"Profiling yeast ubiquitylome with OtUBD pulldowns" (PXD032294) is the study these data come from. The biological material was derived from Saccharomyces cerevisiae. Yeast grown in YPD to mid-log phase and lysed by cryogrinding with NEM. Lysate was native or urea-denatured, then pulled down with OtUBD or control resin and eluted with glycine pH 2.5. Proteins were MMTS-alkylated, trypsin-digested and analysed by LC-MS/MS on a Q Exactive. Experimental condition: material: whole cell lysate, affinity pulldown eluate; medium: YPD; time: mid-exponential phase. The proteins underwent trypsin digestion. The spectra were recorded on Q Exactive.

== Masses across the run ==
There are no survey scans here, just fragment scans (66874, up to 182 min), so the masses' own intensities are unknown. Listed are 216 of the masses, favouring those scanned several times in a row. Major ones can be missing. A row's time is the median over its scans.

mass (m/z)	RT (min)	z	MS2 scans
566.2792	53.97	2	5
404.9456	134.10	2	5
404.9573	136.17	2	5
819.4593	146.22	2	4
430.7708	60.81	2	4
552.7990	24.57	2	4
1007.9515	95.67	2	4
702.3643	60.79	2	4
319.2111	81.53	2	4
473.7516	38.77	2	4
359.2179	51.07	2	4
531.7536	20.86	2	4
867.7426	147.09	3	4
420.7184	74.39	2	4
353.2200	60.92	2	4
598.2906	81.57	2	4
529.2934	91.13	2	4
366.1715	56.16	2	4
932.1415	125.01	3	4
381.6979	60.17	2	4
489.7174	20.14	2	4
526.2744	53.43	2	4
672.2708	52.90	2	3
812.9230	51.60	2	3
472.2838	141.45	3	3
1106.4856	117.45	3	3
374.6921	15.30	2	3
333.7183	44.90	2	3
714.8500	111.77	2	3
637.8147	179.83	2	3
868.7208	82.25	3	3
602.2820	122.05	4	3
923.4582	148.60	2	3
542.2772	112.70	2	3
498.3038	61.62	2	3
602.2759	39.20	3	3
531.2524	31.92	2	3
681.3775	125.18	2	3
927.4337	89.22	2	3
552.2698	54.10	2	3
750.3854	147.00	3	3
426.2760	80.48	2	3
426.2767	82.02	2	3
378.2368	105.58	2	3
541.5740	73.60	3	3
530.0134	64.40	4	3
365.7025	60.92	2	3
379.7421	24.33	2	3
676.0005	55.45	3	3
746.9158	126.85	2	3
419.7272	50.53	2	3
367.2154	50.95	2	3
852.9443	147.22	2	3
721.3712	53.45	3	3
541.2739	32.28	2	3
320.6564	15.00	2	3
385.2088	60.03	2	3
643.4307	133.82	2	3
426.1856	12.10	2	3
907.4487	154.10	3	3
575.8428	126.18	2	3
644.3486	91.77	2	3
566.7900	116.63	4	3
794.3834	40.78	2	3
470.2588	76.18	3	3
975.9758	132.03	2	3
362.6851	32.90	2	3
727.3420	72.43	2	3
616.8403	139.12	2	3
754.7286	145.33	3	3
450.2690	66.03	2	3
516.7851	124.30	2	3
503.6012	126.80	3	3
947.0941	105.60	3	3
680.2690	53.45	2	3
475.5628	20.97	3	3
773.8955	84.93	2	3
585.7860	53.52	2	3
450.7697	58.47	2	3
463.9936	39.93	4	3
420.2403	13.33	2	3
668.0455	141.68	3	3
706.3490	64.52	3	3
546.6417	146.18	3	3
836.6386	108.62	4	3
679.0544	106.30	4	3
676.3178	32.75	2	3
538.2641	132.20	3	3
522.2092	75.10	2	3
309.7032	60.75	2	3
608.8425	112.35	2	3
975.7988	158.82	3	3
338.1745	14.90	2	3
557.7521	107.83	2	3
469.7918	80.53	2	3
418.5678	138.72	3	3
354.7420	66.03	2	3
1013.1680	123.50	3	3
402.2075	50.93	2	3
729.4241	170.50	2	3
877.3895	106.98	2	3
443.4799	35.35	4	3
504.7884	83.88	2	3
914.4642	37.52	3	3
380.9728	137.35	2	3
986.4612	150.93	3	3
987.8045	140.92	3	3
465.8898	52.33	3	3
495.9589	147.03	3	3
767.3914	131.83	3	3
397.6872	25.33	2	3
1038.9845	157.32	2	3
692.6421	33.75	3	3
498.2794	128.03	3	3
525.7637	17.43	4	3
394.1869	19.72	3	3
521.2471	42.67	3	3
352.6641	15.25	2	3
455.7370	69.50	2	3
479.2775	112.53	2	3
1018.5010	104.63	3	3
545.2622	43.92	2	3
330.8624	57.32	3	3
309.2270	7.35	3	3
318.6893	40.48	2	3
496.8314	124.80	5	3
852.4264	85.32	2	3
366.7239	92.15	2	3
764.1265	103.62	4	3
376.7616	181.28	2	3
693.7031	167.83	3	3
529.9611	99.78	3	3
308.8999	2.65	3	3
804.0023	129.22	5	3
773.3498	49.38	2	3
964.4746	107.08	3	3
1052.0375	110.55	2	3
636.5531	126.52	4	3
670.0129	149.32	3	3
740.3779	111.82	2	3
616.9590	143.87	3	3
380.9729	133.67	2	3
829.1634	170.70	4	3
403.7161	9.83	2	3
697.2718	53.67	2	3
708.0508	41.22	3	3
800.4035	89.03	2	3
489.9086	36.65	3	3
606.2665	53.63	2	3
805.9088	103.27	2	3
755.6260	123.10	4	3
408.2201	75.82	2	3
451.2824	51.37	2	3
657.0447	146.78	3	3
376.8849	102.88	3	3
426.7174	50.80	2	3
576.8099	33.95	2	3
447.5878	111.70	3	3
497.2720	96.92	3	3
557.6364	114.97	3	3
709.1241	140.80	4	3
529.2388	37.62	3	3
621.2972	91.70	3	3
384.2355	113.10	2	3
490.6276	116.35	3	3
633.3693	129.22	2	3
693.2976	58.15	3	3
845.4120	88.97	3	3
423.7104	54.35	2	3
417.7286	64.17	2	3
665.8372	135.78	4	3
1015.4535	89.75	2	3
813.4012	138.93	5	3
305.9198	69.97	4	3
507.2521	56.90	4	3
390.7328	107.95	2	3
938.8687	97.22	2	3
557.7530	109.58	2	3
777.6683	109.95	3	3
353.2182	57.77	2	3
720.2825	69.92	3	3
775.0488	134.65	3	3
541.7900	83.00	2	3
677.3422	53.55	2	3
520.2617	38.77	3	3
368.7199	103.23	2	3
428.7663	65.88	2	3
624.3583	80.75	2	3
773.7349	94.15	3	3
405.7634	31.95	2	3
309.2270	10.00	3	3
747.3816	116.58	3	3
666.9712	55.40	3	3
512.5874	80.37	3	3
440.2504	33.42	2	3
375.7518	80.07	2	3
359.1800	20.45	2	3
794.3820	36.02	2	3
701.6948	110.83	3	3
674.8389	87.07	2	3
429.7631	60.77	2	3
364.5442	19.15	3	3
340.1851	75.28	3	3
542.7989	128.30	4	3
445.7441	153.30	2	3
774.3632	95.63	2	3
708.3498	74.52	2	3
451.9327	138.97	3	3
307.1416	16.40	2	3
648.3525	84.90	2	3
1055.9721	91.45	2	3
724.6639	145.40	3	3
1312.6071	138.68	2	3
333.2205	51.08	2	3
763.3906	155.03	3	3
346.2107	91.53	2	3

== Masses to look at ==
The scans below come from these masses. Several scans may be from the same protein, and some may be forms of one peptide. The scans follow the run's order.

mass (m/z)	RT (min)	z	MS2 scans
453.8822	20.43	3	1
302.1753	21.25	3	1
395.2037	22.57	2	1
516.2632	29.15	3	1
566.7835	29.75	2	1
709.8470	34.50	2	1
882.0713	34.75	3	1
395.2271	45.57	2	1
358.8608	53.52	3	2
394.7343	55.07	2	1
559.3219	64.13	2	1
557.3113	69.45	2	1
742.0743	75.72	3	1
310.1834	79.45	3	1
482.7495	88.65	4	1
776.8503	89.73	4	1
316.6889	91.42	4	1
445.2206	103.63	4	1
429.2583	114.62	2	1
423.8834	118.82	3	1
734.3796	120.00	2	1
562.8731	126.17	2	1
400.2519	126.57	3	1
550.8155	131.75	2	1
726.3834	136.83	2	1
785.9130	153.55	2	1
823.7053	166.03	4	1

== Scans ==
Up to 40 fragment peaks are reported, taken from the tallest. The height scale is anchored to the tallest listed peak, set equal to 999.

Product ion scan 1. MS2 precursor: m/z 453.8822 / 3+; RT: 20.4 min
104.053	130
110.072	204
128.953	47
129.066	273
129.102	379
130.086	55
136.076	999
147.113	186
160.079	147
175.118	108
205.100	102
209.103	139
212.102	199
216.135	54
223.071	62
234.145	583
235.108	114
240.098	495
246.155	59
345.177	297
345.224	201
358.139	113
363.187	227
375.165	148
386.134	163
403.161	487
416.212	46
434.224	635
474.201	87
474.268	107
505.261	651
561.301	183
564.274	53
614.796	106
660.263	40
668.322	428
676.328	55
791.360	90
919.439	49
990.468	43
Fragment assignments:
175.118: y1
246.155: y2
345.224: y3
474.268: y4
561.301: y5
676.328: y6
791.360: y7
919.439: y8
990.468: y9
564.274: y10++
614.796: y11++
205.100: a2
104.053: immonium M
110.072: immonium H
Leading candidate: MTHAKDDSEVAR (very high)

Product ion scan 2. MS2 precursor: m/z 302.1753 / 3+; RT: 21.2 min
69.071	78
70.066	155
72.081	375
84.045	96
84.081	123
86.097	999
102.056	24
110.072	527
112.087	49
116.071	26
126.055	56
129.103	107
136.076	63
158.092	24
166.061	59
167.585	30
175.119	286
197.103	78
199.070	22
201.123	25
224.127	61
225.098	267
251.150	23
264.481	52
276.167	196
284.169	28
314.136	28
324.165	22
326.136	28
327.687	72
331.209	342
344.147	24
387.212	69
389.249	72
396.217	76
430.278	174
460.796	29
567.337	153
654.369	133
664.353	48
Fragment assignments:
175.119: y1
331.209: y3
430.278: y4
567.337: y5
284.169: y5++
654.369: y6
327.687: y6++
396.217: y7++
264.481: y7+++
251.150: b2
158.092: y1-NH3
387.212: y7-H2O++
197.103: int HS-CO
225.098: int HS
324.165: int SHV
72.081: immonium V
86.097: immonium L/I
110.072: immonium H
112.087: immonium R-NH3
Leading candidate: IHSHVGVR (very high)

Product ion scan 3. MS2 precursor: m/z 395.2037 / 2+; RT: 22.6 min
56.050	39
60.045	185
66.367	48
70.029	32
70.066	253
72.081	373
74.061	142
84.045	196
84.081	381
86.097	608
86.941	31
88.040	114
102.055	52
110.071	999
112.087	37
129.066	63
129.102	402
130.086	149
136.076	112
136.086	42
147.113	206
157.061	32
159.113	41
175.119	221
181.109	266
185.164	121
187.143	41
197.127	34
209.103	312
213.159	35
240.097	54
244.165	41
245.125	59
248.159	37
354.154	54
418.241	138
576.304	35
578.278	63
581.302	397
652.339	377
Fragment assignments:
175.119: y1
418.241: y4
581.302: y5
652.339: y6
209.103: b2
245.125: y2-NH3
354.154: b3-H2O
181.109: a2
60.045: immonium S
72.081: immonium V
110.071: immonium H
112.087: immonium R-NH3
136.076: immonium Y
Leading candidate: HAYGVSR (very high)

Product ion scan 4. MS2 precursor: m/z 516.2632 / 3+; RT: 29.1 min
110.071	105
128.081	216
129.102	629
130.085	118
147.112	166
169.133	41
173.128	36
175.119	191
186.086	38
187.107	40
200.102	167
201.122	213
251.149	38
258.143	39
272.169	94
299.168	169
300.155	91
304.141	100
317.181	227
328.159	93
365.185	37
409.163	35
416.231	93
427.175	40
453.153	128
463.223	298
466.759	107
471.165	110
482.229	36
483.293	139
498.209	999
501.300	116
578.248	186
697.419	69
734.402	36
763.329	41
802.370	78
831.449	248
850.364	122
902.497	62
Fragment assignments:
175.119: y1
463.223: y5
578.248: y6
763.329: y8
850.364: y9
501.300: b5
697.419: b7
483.293: b5-H2O
Leading candidate: KATVTPVSGQDGGSSR (high)

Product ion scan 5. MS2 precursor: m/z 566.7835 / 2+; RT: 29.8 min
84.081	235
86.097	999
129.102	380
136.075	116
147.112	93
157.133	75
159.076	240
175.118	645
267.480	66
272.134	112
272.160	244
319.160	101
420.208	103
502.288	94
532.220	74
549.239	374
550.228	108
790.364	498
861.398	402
Fragment assignments:
147.112: y1
319.160: y3
420.208: y4
790.364: y8
861.398: y9
159.076: b2
272.160: b3
129.102: y1-H2O
84.081: immonium K-NH3
86.097: immonium L/I
Leading candidate: TGLAGNQATN[+0.9840]GK (high)

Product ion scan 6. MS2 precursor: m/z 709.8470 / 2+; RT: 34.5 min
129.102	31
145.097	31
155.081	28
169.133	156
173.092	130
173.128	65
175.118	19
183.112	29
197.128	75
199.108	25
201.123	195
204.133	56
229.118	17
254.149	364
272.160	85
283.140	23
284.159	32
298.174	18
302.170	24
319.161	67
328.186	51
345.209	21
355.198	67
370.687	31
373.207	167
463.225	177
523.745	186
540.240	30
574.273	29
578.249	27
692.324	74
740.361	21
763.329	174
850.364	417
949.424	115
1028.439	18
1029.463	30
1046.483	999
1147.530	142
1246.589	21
Compared with scan 4, this peptide measures about 128.09 Da lighter. The peaks in common include that scan's y1, y5, y6, y8 and y9. Moved by the same mass: scan 4's b5 to 373.207 (b4 here).
Fragment assignments:
175.118: y1
463.225: y5
578.249: y6
763.329: y8
850.364: y9
949.424: y10
1046.483: y11
523.745: y11++
1147.530: y12
574.273: y12++
1246.589: y13
173.092: b2
272.160: b3
373.207: b4
1029.463: y11-NH3
155.081: b2-H2O
254.149: b3-H2O
355.198: b4-H2O
145.097: a2
345.209: a4
169.133: int PV-CO
173.128: int TV-CO
183.112: int TV-H2O
197.128: int PV
199.108: int TP
201.123: int TV
284.159: int PVS
298.174: int VTP
302.170: int TVT
Leading candidate: ATVTPVSGQDGGSSR (very high)

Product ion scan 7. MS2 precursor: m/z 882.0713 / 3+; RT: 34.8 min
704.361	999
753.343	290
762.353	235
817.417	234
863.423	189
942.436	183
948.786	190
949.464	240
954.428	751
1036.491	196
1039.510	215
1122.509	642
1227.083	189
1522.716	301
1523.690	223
Fragment assignments:
704.361: y7
949.464: y10
1036.491: y11
1522.716: y16
753.343: b8
954.428: b10
1122.509: b12
Leading candidate: THSGPTTASNPAPSSTNSSSAPSATNSK (low)

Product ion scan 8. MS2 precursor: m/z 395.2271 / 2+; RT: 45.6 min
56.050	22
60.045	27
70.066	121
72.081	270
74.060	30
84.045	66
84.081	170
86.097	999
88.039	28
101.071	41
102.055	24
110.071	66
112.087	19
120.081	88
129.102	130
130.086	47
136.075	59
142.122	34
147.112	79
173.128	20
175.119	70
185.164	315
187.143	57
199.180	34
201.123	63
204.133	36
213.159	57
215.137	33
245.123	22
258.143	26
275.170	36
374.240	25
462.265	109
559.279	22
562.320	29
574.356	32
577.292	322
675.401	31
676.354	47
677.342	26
Fragment assignments:
175.119: y1
462.265: y4
577.292: y5
676.354: y6
213.159: b2
245.123: y2-NH3
559.279: y5-H2O
185.164: a2
173.128: int SL-CO
201.123: int SL
60.045: immonium S
72.081: immonium V
86.097: immonium L/I
88.039: immonium D
112.087: immonium R-NH3
Leading candidate: LVDSLSR (very high)

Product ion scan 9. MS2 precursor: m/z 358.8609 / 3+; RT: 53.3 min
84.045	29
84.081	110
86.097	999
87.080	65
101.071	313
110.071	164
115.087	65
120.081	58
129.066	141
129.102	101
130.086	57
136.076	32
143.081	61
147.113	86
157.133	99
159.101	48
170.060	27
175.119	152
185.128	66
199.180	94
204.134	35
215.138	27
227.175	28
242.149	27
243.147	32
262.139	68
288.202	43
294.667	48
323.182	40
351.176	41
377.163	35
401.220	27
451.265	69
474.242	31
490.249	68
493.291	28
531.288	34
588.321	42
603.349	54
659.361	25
Fragment assignments:
147.113: y1
401.220: y7++
129.102: y1-H2O
130.086: y1-NH3
84.045: immonium E-H2O
84.081: immonium K-NH3
86.097: immonium L/I
Leading candidate: TTAEIEVSPK (low); ASRQRDVDK (very low)
The evidence is split between these peptides.

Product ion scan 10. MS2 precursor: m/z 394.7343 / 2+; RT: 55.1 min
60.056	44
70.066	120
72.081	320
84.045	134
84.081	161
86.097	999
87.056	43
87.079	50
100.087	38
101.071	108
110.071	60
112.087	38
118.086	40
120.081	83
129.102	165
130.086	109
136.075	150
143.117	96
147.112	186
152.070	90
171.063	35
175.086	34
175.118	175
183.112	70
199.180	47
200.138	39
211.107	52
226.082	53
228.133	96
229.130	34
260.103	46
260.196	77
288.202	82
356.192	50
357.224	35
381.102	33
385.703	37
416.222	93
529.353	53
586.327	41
Fragment assignments: no assignments
Leading candidate: no confident match

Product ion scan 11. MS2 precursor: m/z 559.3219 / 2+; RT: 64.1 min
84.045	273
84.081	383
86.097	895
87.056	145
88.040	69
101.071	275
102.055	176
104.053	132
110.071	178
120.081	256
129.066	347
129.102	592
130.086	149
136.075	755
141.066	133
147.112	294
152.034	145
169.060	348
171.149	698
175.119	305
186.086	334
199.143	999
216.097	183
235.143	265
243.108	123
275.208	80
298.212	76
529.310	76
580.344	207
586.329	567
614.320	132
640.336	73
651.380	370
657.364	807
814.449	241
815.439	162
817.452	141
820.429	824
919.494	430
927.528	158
Fragment assignments:
175.119: y1
529.310: y5
586.329: y6
657.364: y7
820.429: y8
919.494: y9
199.143: b2
298.212: b3
640.336: y7-NH3
171.149: a2
101.071: int AG-CO
129.066: int AG
186.086: int AGG
136.075: immonium Y
Leading candidate: VVVYAGGPTVR (very high)

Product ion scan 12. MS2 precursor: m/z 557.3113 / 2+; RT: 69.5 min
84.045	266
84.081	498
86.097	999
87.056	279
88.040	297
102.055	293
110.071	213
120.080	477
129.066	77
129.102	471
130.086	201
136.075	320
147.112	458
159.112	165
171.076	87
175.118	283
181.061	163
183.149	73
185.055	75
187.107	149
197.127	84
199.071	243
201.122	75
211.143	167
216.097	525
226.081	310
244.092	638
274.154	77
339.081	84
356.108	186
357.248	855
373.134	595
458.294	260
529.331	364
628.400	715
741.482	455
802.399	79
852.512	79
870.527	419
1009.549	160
Fragment assignments:
147.112: y1
357.248: y3
458.294: y4
529.331: y5
628.400: y6
741.482: y7
870.527: y8
244.092: b2
373.134: b3
129.102: y1-H2O
130.086: y1-NH3
852.512: y8-H2O
226.081: b2-H2O
356.108: b3-NH3
87.056: a1
216.097: a2
183.149: int PI-CO
211.143: int PI
84.045: immonium E-H2O
84.081: immonium K-NH3
86.097: immonium L/I
102.055: immonium E
Leading candidate: NEEIVATPIK (very high)

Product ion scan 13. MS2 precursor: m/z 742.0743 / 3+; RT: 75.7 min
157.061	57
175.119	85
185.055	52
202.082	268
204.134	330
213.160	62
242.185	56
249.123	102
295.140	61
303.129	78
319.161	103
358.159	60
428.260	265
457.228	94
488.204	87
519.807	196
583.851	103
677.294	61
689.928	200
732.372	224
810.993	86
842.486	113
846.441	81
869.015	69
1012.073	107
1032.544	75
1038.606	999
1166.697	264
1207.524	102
Fragment assignments:
175.119: y1
428.260: y4
842.486: y8
1038.606: y10
519.807: y10++
1166.697: y11
583.851: y11++
689.928: y13++
810.993: y15++
202.082: b2
303.129: b3
488.204: b5
185.055: b2-NH3
213.160: int IV
242.185: int IK
358.159: int DEI
457.228: int DEIV
Leading candidate: SNTNADEIVIKPVTNAKPVGR with an M+1 precursor (very high)

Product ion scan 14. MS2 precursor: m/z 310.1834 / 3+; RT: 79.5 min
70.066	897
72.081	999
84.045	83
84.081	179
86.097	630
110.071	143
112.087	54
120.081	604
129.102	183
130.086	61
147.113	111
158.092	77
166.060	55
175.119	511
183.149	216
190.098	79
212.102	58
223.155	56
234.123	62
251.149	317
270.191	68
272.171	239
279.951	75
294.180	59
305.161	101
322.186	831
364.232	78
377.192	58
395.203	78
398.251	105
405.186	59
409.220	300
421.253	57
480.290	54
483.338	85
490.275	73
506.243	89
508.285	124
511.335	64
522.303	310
Fragment assignments:
175.119: y1
322.186: y2
421.253: y3
251.149: b2
364.232: b3
508.285: b5
158.092: y1-NH3
305.161: y2-NH3
490.275: b5-H2O
223.155: a2
480.290: a5
395.203: int HLSG
72.081: immonium V
86.097: immonium L/I
110.071: immonium H
112.087: immonium R-NH3
120.081: immonium F
Leading candidate: LHLSGVFR (very high)

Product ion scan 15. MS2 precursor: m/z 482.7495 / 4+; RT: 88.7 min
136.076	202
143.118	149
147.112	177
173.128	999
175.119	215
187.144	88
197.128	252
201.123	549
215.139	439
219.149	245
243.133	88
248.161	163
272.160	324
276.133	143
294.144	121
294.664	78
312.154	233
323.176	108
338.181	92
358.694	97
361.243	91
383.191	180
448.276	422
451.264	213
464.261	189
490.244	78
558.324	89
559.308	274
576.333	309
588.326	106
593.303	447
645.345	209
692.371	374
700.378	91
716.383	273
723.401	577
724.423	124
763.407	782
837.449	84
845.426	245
Fragment assignments:
175.119: y1
338.181: y2
451.264: y3
588.326: y4
294.664: y4++
645.345: y5
323.176: y5++
716.383: y6
358.694: y6++
845.426: y7
219.149: a2
272.160: int TGL
136.076: immonium Y
Leading candidate: VFNSNHTGLLEAGHLYR (high)

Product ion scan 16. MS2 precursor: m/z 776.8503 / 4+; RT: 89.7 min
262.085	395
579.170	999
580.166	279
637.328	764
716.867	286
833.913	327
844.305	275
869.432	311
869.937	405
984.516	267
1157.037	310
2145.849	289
Fragment assignments:
637.328: y5
716.867: y12++
833.913: y14++
869.432: y15++
262.085: b2
579.170: b5
844.305: b8-H2O
869.937: y15++ iso1
Leading candidate: NM[+15.9949]DSDPVSFNNEAAYSIHNDKTPYTTR with an M+1 precursor (low)

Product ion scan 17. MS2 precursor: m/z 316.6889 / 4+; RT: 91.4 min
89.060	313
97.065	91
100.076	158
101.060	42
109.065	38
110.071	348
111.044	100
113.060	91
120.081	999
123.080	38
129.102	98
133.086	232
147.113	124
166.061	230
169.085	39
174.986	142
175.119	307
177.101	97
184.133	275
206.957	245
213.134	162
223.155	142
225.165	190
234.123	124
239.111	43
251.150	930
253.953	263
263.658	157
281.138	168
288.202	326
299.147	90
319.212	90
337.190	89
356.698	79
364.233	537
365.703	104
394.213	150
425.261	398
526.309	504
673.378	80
Fragment assignments:
175.119: y1
288.202: y2
425.261: y3
213.134: y3++
526.309: y4
263.658: y4++
673.378: y5
337.190: y5++
365.703: y6++
394.213: y7++
251.150: b2
364.233: b3
356.698: y6-H2O++
223.155: a2
239.111: int TH
110.071: immonium H
120.081: immonium F
Leading candidate: IHILGGFTHIR (very high)

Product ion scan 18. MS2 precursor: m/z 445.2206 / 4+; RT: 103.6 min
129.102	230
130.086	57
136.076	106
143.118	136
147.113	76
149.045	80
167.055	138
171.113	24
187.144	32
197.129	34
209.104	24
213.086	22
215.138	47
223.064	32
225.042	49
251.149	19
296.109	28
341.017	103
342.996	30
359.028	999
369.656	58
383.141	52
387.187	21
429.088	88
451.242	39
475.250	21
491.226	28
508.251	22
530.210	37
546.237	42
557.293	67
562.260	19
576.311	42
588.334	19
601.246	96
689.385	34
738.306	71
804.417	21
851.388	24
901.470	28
Fragment assignments:
147.113: y1
296.109: y2
383.141: y3
530.210: y4
601.246: y5
738.306: y6
369.656: y6++
851.388: y7
171.113: b2
557.293: b5
129.102: y1-H2O
130.086: y1-NH3
546.237: y9-NH3++
143.118: a2
387.187: int KEE
508.251: int QEIH
Leading candidate: AVKEELQEIHAFSC[+45.9877]K (very high)

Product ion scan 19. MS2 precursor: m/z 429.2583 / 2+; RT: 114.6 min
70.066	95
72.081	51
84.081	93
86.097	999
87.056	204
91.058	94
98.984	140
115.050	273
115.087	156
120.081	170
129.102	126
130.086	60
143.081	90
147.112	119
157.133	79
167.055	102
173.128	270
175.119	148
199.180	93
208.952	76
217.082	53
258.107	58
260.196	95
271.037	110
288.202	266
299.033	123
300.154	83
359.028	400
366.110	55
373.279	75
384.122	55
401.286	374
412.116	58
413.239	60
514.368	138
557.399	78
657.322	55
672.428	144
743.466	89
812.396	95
Fragment assignments:
147.112: y1
260.196: y2
373.279: y3
743.466: y6
129.102: y1-H2O
130.086: y1-NH3
87.056: a1
84.081: immonium K-NH3
86.097: immonium L/I
Leading candidate: NIQELLK (low); NLQELLK (very low)
Mass alone cannot separate the I and L versions.

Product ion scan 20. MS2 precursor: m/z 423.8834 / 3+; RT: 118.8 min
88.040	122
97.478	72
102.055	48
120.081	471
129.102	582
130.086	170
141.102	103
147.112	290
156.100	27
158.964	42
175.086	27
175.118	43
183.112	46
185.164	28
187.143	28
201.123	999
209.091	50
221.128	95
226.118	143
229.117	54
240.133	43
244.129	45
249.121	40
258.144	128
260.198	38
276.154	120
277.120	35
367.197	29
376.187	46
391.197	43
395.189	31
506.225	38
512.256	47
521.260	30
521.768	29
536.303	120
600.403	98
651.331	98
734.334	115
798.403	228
Fragment assignments:
147.112: y1
276.154: y2
536.303: y4
651.331: y5
798.403: y6
521.260: y8++
229.117: b2
734.334: b6
129.102: y1-H2O
130.086: y1-NH3
258.144: y2-H2O
512.256: y8-H2O++
88.040: a1
201.123: a2
244.129: int DK
376.187: int FDI
391.197: int DKF
506.225: int DKFD
102.055: immonium E
120.081: immonium F
Leading candidate: DLDKFDIFEK (very high)

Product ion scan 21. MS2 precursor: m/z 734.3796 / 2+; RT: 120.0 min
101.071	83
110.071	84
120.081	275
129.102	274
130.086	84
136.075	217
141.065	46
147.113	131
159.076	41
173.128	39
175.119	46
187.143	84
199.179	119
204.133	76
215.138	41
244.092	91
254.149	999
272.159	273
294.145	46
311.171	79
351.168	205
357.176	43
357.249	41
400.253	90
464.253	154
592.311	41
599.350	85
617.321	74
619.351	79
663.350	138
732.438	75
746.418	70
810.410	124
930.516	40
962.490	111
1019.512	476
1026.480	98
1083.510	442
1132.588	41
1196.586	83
Fragment assignments:
147.113: y1
294.145: y2
351.168: y3
464.253: y4
592.311: y5
663.350: y6
810.410: y7
1026.480: y9
1083.510: y10
1196.586: y11
159.076: b2
272.159: b3
129.102: y1-H2O
130.086: y1-NH3
400.253: y4-CH4SO
599.350: y6-CH4SO
746.418: y7-CH4SO
962.490: y9-CH4SO
1019.512: y10-CH4SO
1132.588: y11-CH4SO
141.065: b2-H2O
254.149: b3-H2O
187.143: int TL-CO
215.138: int TL
101.071: immonium Q
120.081: immonium F
Leading candidate: GTLIGSEFAQLGM[+15.9949]K (very high)

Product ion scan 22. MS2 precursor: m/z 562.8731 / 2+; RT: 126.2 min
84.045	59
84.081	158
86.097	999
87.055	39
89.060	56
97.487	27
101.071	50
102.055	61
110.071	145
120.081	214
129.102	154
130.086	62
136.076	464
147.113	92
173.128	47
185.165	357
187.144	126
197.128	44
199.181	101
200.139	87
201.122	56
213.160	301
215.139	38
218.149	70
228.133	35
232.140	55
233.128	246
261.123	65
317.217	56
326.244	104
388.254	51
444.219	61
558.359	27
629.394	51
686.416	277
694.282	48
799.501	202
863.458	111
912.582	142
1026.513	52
Fragment assignments:
147.113: y1
317.217: y3
388.254: y4
558.359: y6
629.394: y7
686.416: y8
799.501: y9
912.582: y10
213.160: b2
326.244: b3
129.102: y1-H2O
130.086: y1-NH3
185.165: a2
84.081: immonium K-NH3
86.097: immonium L/I
Leading candidate: VIIIGAGIAGLK (very high)

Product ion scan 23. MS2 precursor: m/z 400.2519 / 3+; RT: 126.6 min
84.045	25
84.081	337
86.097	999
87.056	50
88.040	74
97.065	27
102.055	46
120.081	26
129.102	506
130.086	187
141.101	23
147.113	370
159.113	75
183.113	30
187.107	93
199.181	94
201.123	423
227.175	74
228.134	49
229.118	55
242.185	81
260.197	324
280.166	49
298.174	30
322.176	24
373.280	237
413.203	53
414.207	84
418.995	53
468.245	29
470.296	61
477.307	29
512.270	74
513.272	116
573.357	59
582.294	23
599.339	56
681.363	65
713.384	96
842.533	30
Fragment assignments:
147.113: y1
260.197: y2
373.280: y3
842.533: y7
229.118: b2
470.296: b4
599.339: b5
713.384: b6
129.102: y1-H2O
130.086: y1-NH3
242.185: y2-H2O
477.307: y8-NH3++
88.040: a1
201.123: a2
199.181: int IL-CO
227.175: int IL
228.134: int NI
84.045: immonium E-H2O
84.081: immonium K-NH3
86.097: immonium L/I
87.056: immonium N
102.055: immonium E
Leading candidate: DLKLENILLK (very high)

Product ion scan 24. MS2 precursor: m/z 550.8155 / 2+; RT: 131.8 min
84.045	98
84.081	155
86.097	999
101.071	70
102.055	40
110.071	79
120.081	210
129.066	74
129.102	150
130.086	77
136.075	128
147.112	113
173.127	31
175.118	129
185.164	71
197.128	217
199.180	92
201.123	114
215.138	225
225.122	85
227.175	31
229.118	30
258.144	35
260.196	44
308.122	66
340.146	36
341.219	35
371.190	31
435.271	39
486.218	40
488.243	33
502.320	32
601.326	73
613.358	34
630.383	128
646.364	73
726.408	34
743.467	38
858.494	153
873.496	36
Fragment assignments:
147.112: y1
260.196: y2
502.320: y4
630.383: y5
743.467: y6
858.494: y7
129.102: y1-H2O
130.086: y1-NH3
613.358: y5-NH3
225.122: b2-H2O
340.146: b3-H2O
102.055: a1
215.138: a2
199.180: int IL-CO
201.123: int ID-CO
227.175: int IL
229.118: int ID
371.190: int LQE
486.218: int DLQE
84.045: immonium E-H2O
84.081: immonium K-NH3
86.097: immonium L/I
101.071: immonium Q
Leading candidate: EIDLQEILK (very high)

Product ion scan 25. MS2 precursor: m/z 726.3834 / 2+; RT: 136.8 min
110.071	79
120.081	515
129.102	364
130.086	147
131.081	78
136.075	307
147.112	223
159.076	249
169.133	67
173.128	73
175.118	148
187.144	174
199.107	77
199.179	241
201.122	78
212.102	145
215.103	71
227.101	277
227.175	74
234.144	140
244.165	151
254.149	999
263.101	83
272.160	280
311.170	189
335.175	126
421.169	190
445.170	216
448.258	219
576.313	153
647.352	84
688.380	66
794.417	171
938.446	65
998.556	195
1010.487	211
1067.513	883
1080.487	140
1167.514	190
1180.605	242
Compared with scan 21, this peptide measures about 15.99 Da lighter. The peaks in common include that scan's b2, b3 and y1. Shifted by that mass: that scan's y3 to 335.175, y4 to 448.258, y5 to 576.313, y6 to 647.352, y7 to 794.417.
Fragment assignments:
147.112: y1
335.175: y3
448.258: y4
576.313: y5
647.352: y6
794.417: y7
1010.487: y9
1067.513: y10
1180.605: y11
159.076: b2
272.160: b3
129.102: y1-H2O
130.086: y1-NH3
254.149: b3-H2O
131.081: a2
244.165: a3
199.179: int LI-CO
227.175: int LI
421.169: int GSEF
120.081: immonium F
Leading candidate: GTLIGSEFAQLGMK (very high)

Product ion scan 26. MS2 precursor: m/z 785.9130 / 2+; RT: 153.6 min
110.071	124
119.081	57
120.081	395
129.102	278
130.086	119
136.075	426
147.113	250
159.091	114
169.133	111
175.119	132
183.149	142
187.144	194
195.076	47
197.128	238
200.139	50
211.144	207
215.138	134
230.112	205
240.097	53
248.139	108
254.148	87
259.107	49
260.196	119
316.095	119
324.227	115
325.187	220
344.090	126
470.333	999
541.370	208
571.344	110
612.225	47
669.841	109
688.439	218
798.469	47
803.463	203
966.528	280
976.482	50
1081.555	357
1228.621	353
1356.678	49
Fragment assignments:
147.113: y1
260.196: y2
470.333: y4
541.370: y5
688.439: y6
803.463: y7
966.528: y8
1081.555: y9
1228.621: y10
1356.678: y11
215.138: b2
129.102: y1-H2O
130.086: y1-NH3
669.841: y11-H2O++
197.128: b2-H2O
325.187: b3-H2O
187.144: a2
183.149: int PL-CO
211.144: int PL
230.112: int TQ
324.227: int PLL
120.081: immonium F
136.075: immonium Y
Leading candidate: ITQFDYDFAPLLK (very high)

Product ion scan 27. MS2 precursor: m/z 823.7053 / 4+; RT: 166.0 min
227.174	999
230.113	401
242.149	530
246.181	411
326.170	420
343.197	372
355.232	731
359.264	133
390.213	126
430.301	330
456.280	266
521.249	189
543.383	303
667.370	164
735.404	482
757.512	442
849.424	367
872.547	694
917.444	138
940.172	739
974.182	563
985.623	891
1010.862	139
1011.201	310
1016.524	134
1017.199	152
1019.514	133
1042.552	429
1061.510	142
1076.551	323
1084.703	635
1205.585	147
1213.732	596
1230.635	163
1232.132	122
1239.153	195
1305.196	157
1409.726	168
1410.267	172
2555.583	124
Fragment assignments:
246.181: y2
359.264: y3
242.149: b2
343.197: b3
917.444: b9
326.170: b3-NH3
Leading candidate: LQTMAGESVVHLIQQLLENN[+0.9840]KVNVSGKIVK with an M+1 precursor (very low); LQTMAGESVVHLIQQLLEN[+0.9840]NKVNVSGKIVK with an M+1 precursor (very low); LQTMAGESVVHLIQQLLENNKVN[+0.9840]VSGKIVK with an M+1 precursor (very low)

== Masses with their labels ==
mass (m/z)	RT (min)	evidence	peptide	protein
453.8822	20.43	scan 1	MTHAKDDSEVAR	NDE1
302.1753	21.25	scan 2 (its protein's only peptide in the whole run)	IHSHVGVR	GPI8 (rests on one peptide)
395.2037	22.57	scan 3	HAYGVSR	MOT1
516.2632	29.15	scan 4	KATVTPVSGQDGGSSR	PNO1
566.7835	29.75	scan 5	TGLAGNQATN[+0.9840]GK	RAS2
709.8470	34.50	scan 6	ATVTPVSGQDGGSSR	PNO1
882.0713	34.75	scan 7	THSGPTTASNPAPSSTNSSSAPSATNSK (uncertain)	SOK1, if the peptide is right
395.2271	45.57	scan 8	LVDSLSR	NBA1
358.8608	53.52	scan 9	TTAEIEVSPK (uncertain)	RKM4, if the peptide is right
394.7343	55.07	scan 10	unknown	-
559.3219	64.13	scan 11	VVVYAGGPTVR	MOT1
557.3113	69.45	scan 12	NEEIVATPIK	ZRT2
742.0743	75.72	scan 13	SNTNADEIVIKPVTNAKPVGR with an M+1 precursor	NBA1
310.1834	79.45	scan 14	LHLSGVFR	GRC3
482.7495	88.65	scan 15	VFNSNHTGLLEAGHLYR	GRC3
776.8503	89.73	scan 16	NM[+15.9949]DSDPVSFNNEAAYSIHNDKTPYTTR with an M+1 precursor (uncertain)	ZRT2, if the peptide is right
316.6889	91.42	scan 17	IHILGGFTHIR	PNO1
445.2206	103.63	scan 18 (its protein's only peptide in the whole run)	AVKEELQEIHAFSC[+45.9877]K	BOL2 (rests on one peptide)
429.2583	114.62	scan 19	NIQELLK (uncertain)	SOK1 (or a close relative), if the peptide is right
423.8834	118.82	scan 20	DLDKFDIFEK	ANR2
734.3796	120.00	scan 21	GTLIGSEFAQLGM[+15.9949]K	NBA1
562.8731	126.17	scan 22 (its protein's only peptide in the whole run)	VIIIGAGIAGLK	FMS1 (rests on one peptide)
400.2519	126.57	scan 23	DLKLENILLK	PRR1
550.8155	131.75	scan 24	EIDLQEILK	SOK1
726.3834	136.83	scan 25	GTLIGSEFAQLGMK	NBA1
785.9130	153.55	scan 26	ITQFDYDFAPLLK	GRC3
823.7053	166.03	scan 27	LQTMAGESVVHLIQQLLENN[+0.9840]KVNVSGKIVK with an M+1 precursor (only a guess)	MOT1, if the peptide is right

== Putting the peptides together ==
- Scans 3 and 11: 2 peptides of TATA-binding protein-associated factor MOT1 (MOT1, P32333). These scans cover residues 324-330 and 1360-1370 of its 1867 residues. Scan 27 may belong here too.
- Scans 4, 6 and 17: 3 peptides of Pre-rRNA-processing protein PNO1 (PNO1, Q99216). These scans cover residues 9-24 and 231-241 of its 274 residues.
- Scans 8, 13, 21 and 25: 3 peptides of Protein NBA1 (NBA1, Q08229). These scans cover residues 154-174, 443-456 and 466-472 of its 501 residues.
- Scans 14, 15 and 26: 3 peptides of Polynucleotide 5'-hydroxyl-kinase GRC3 (GRC3, Q07845). These scans cover residues 89-96, 167-183 and 451-463 of its 632 residues.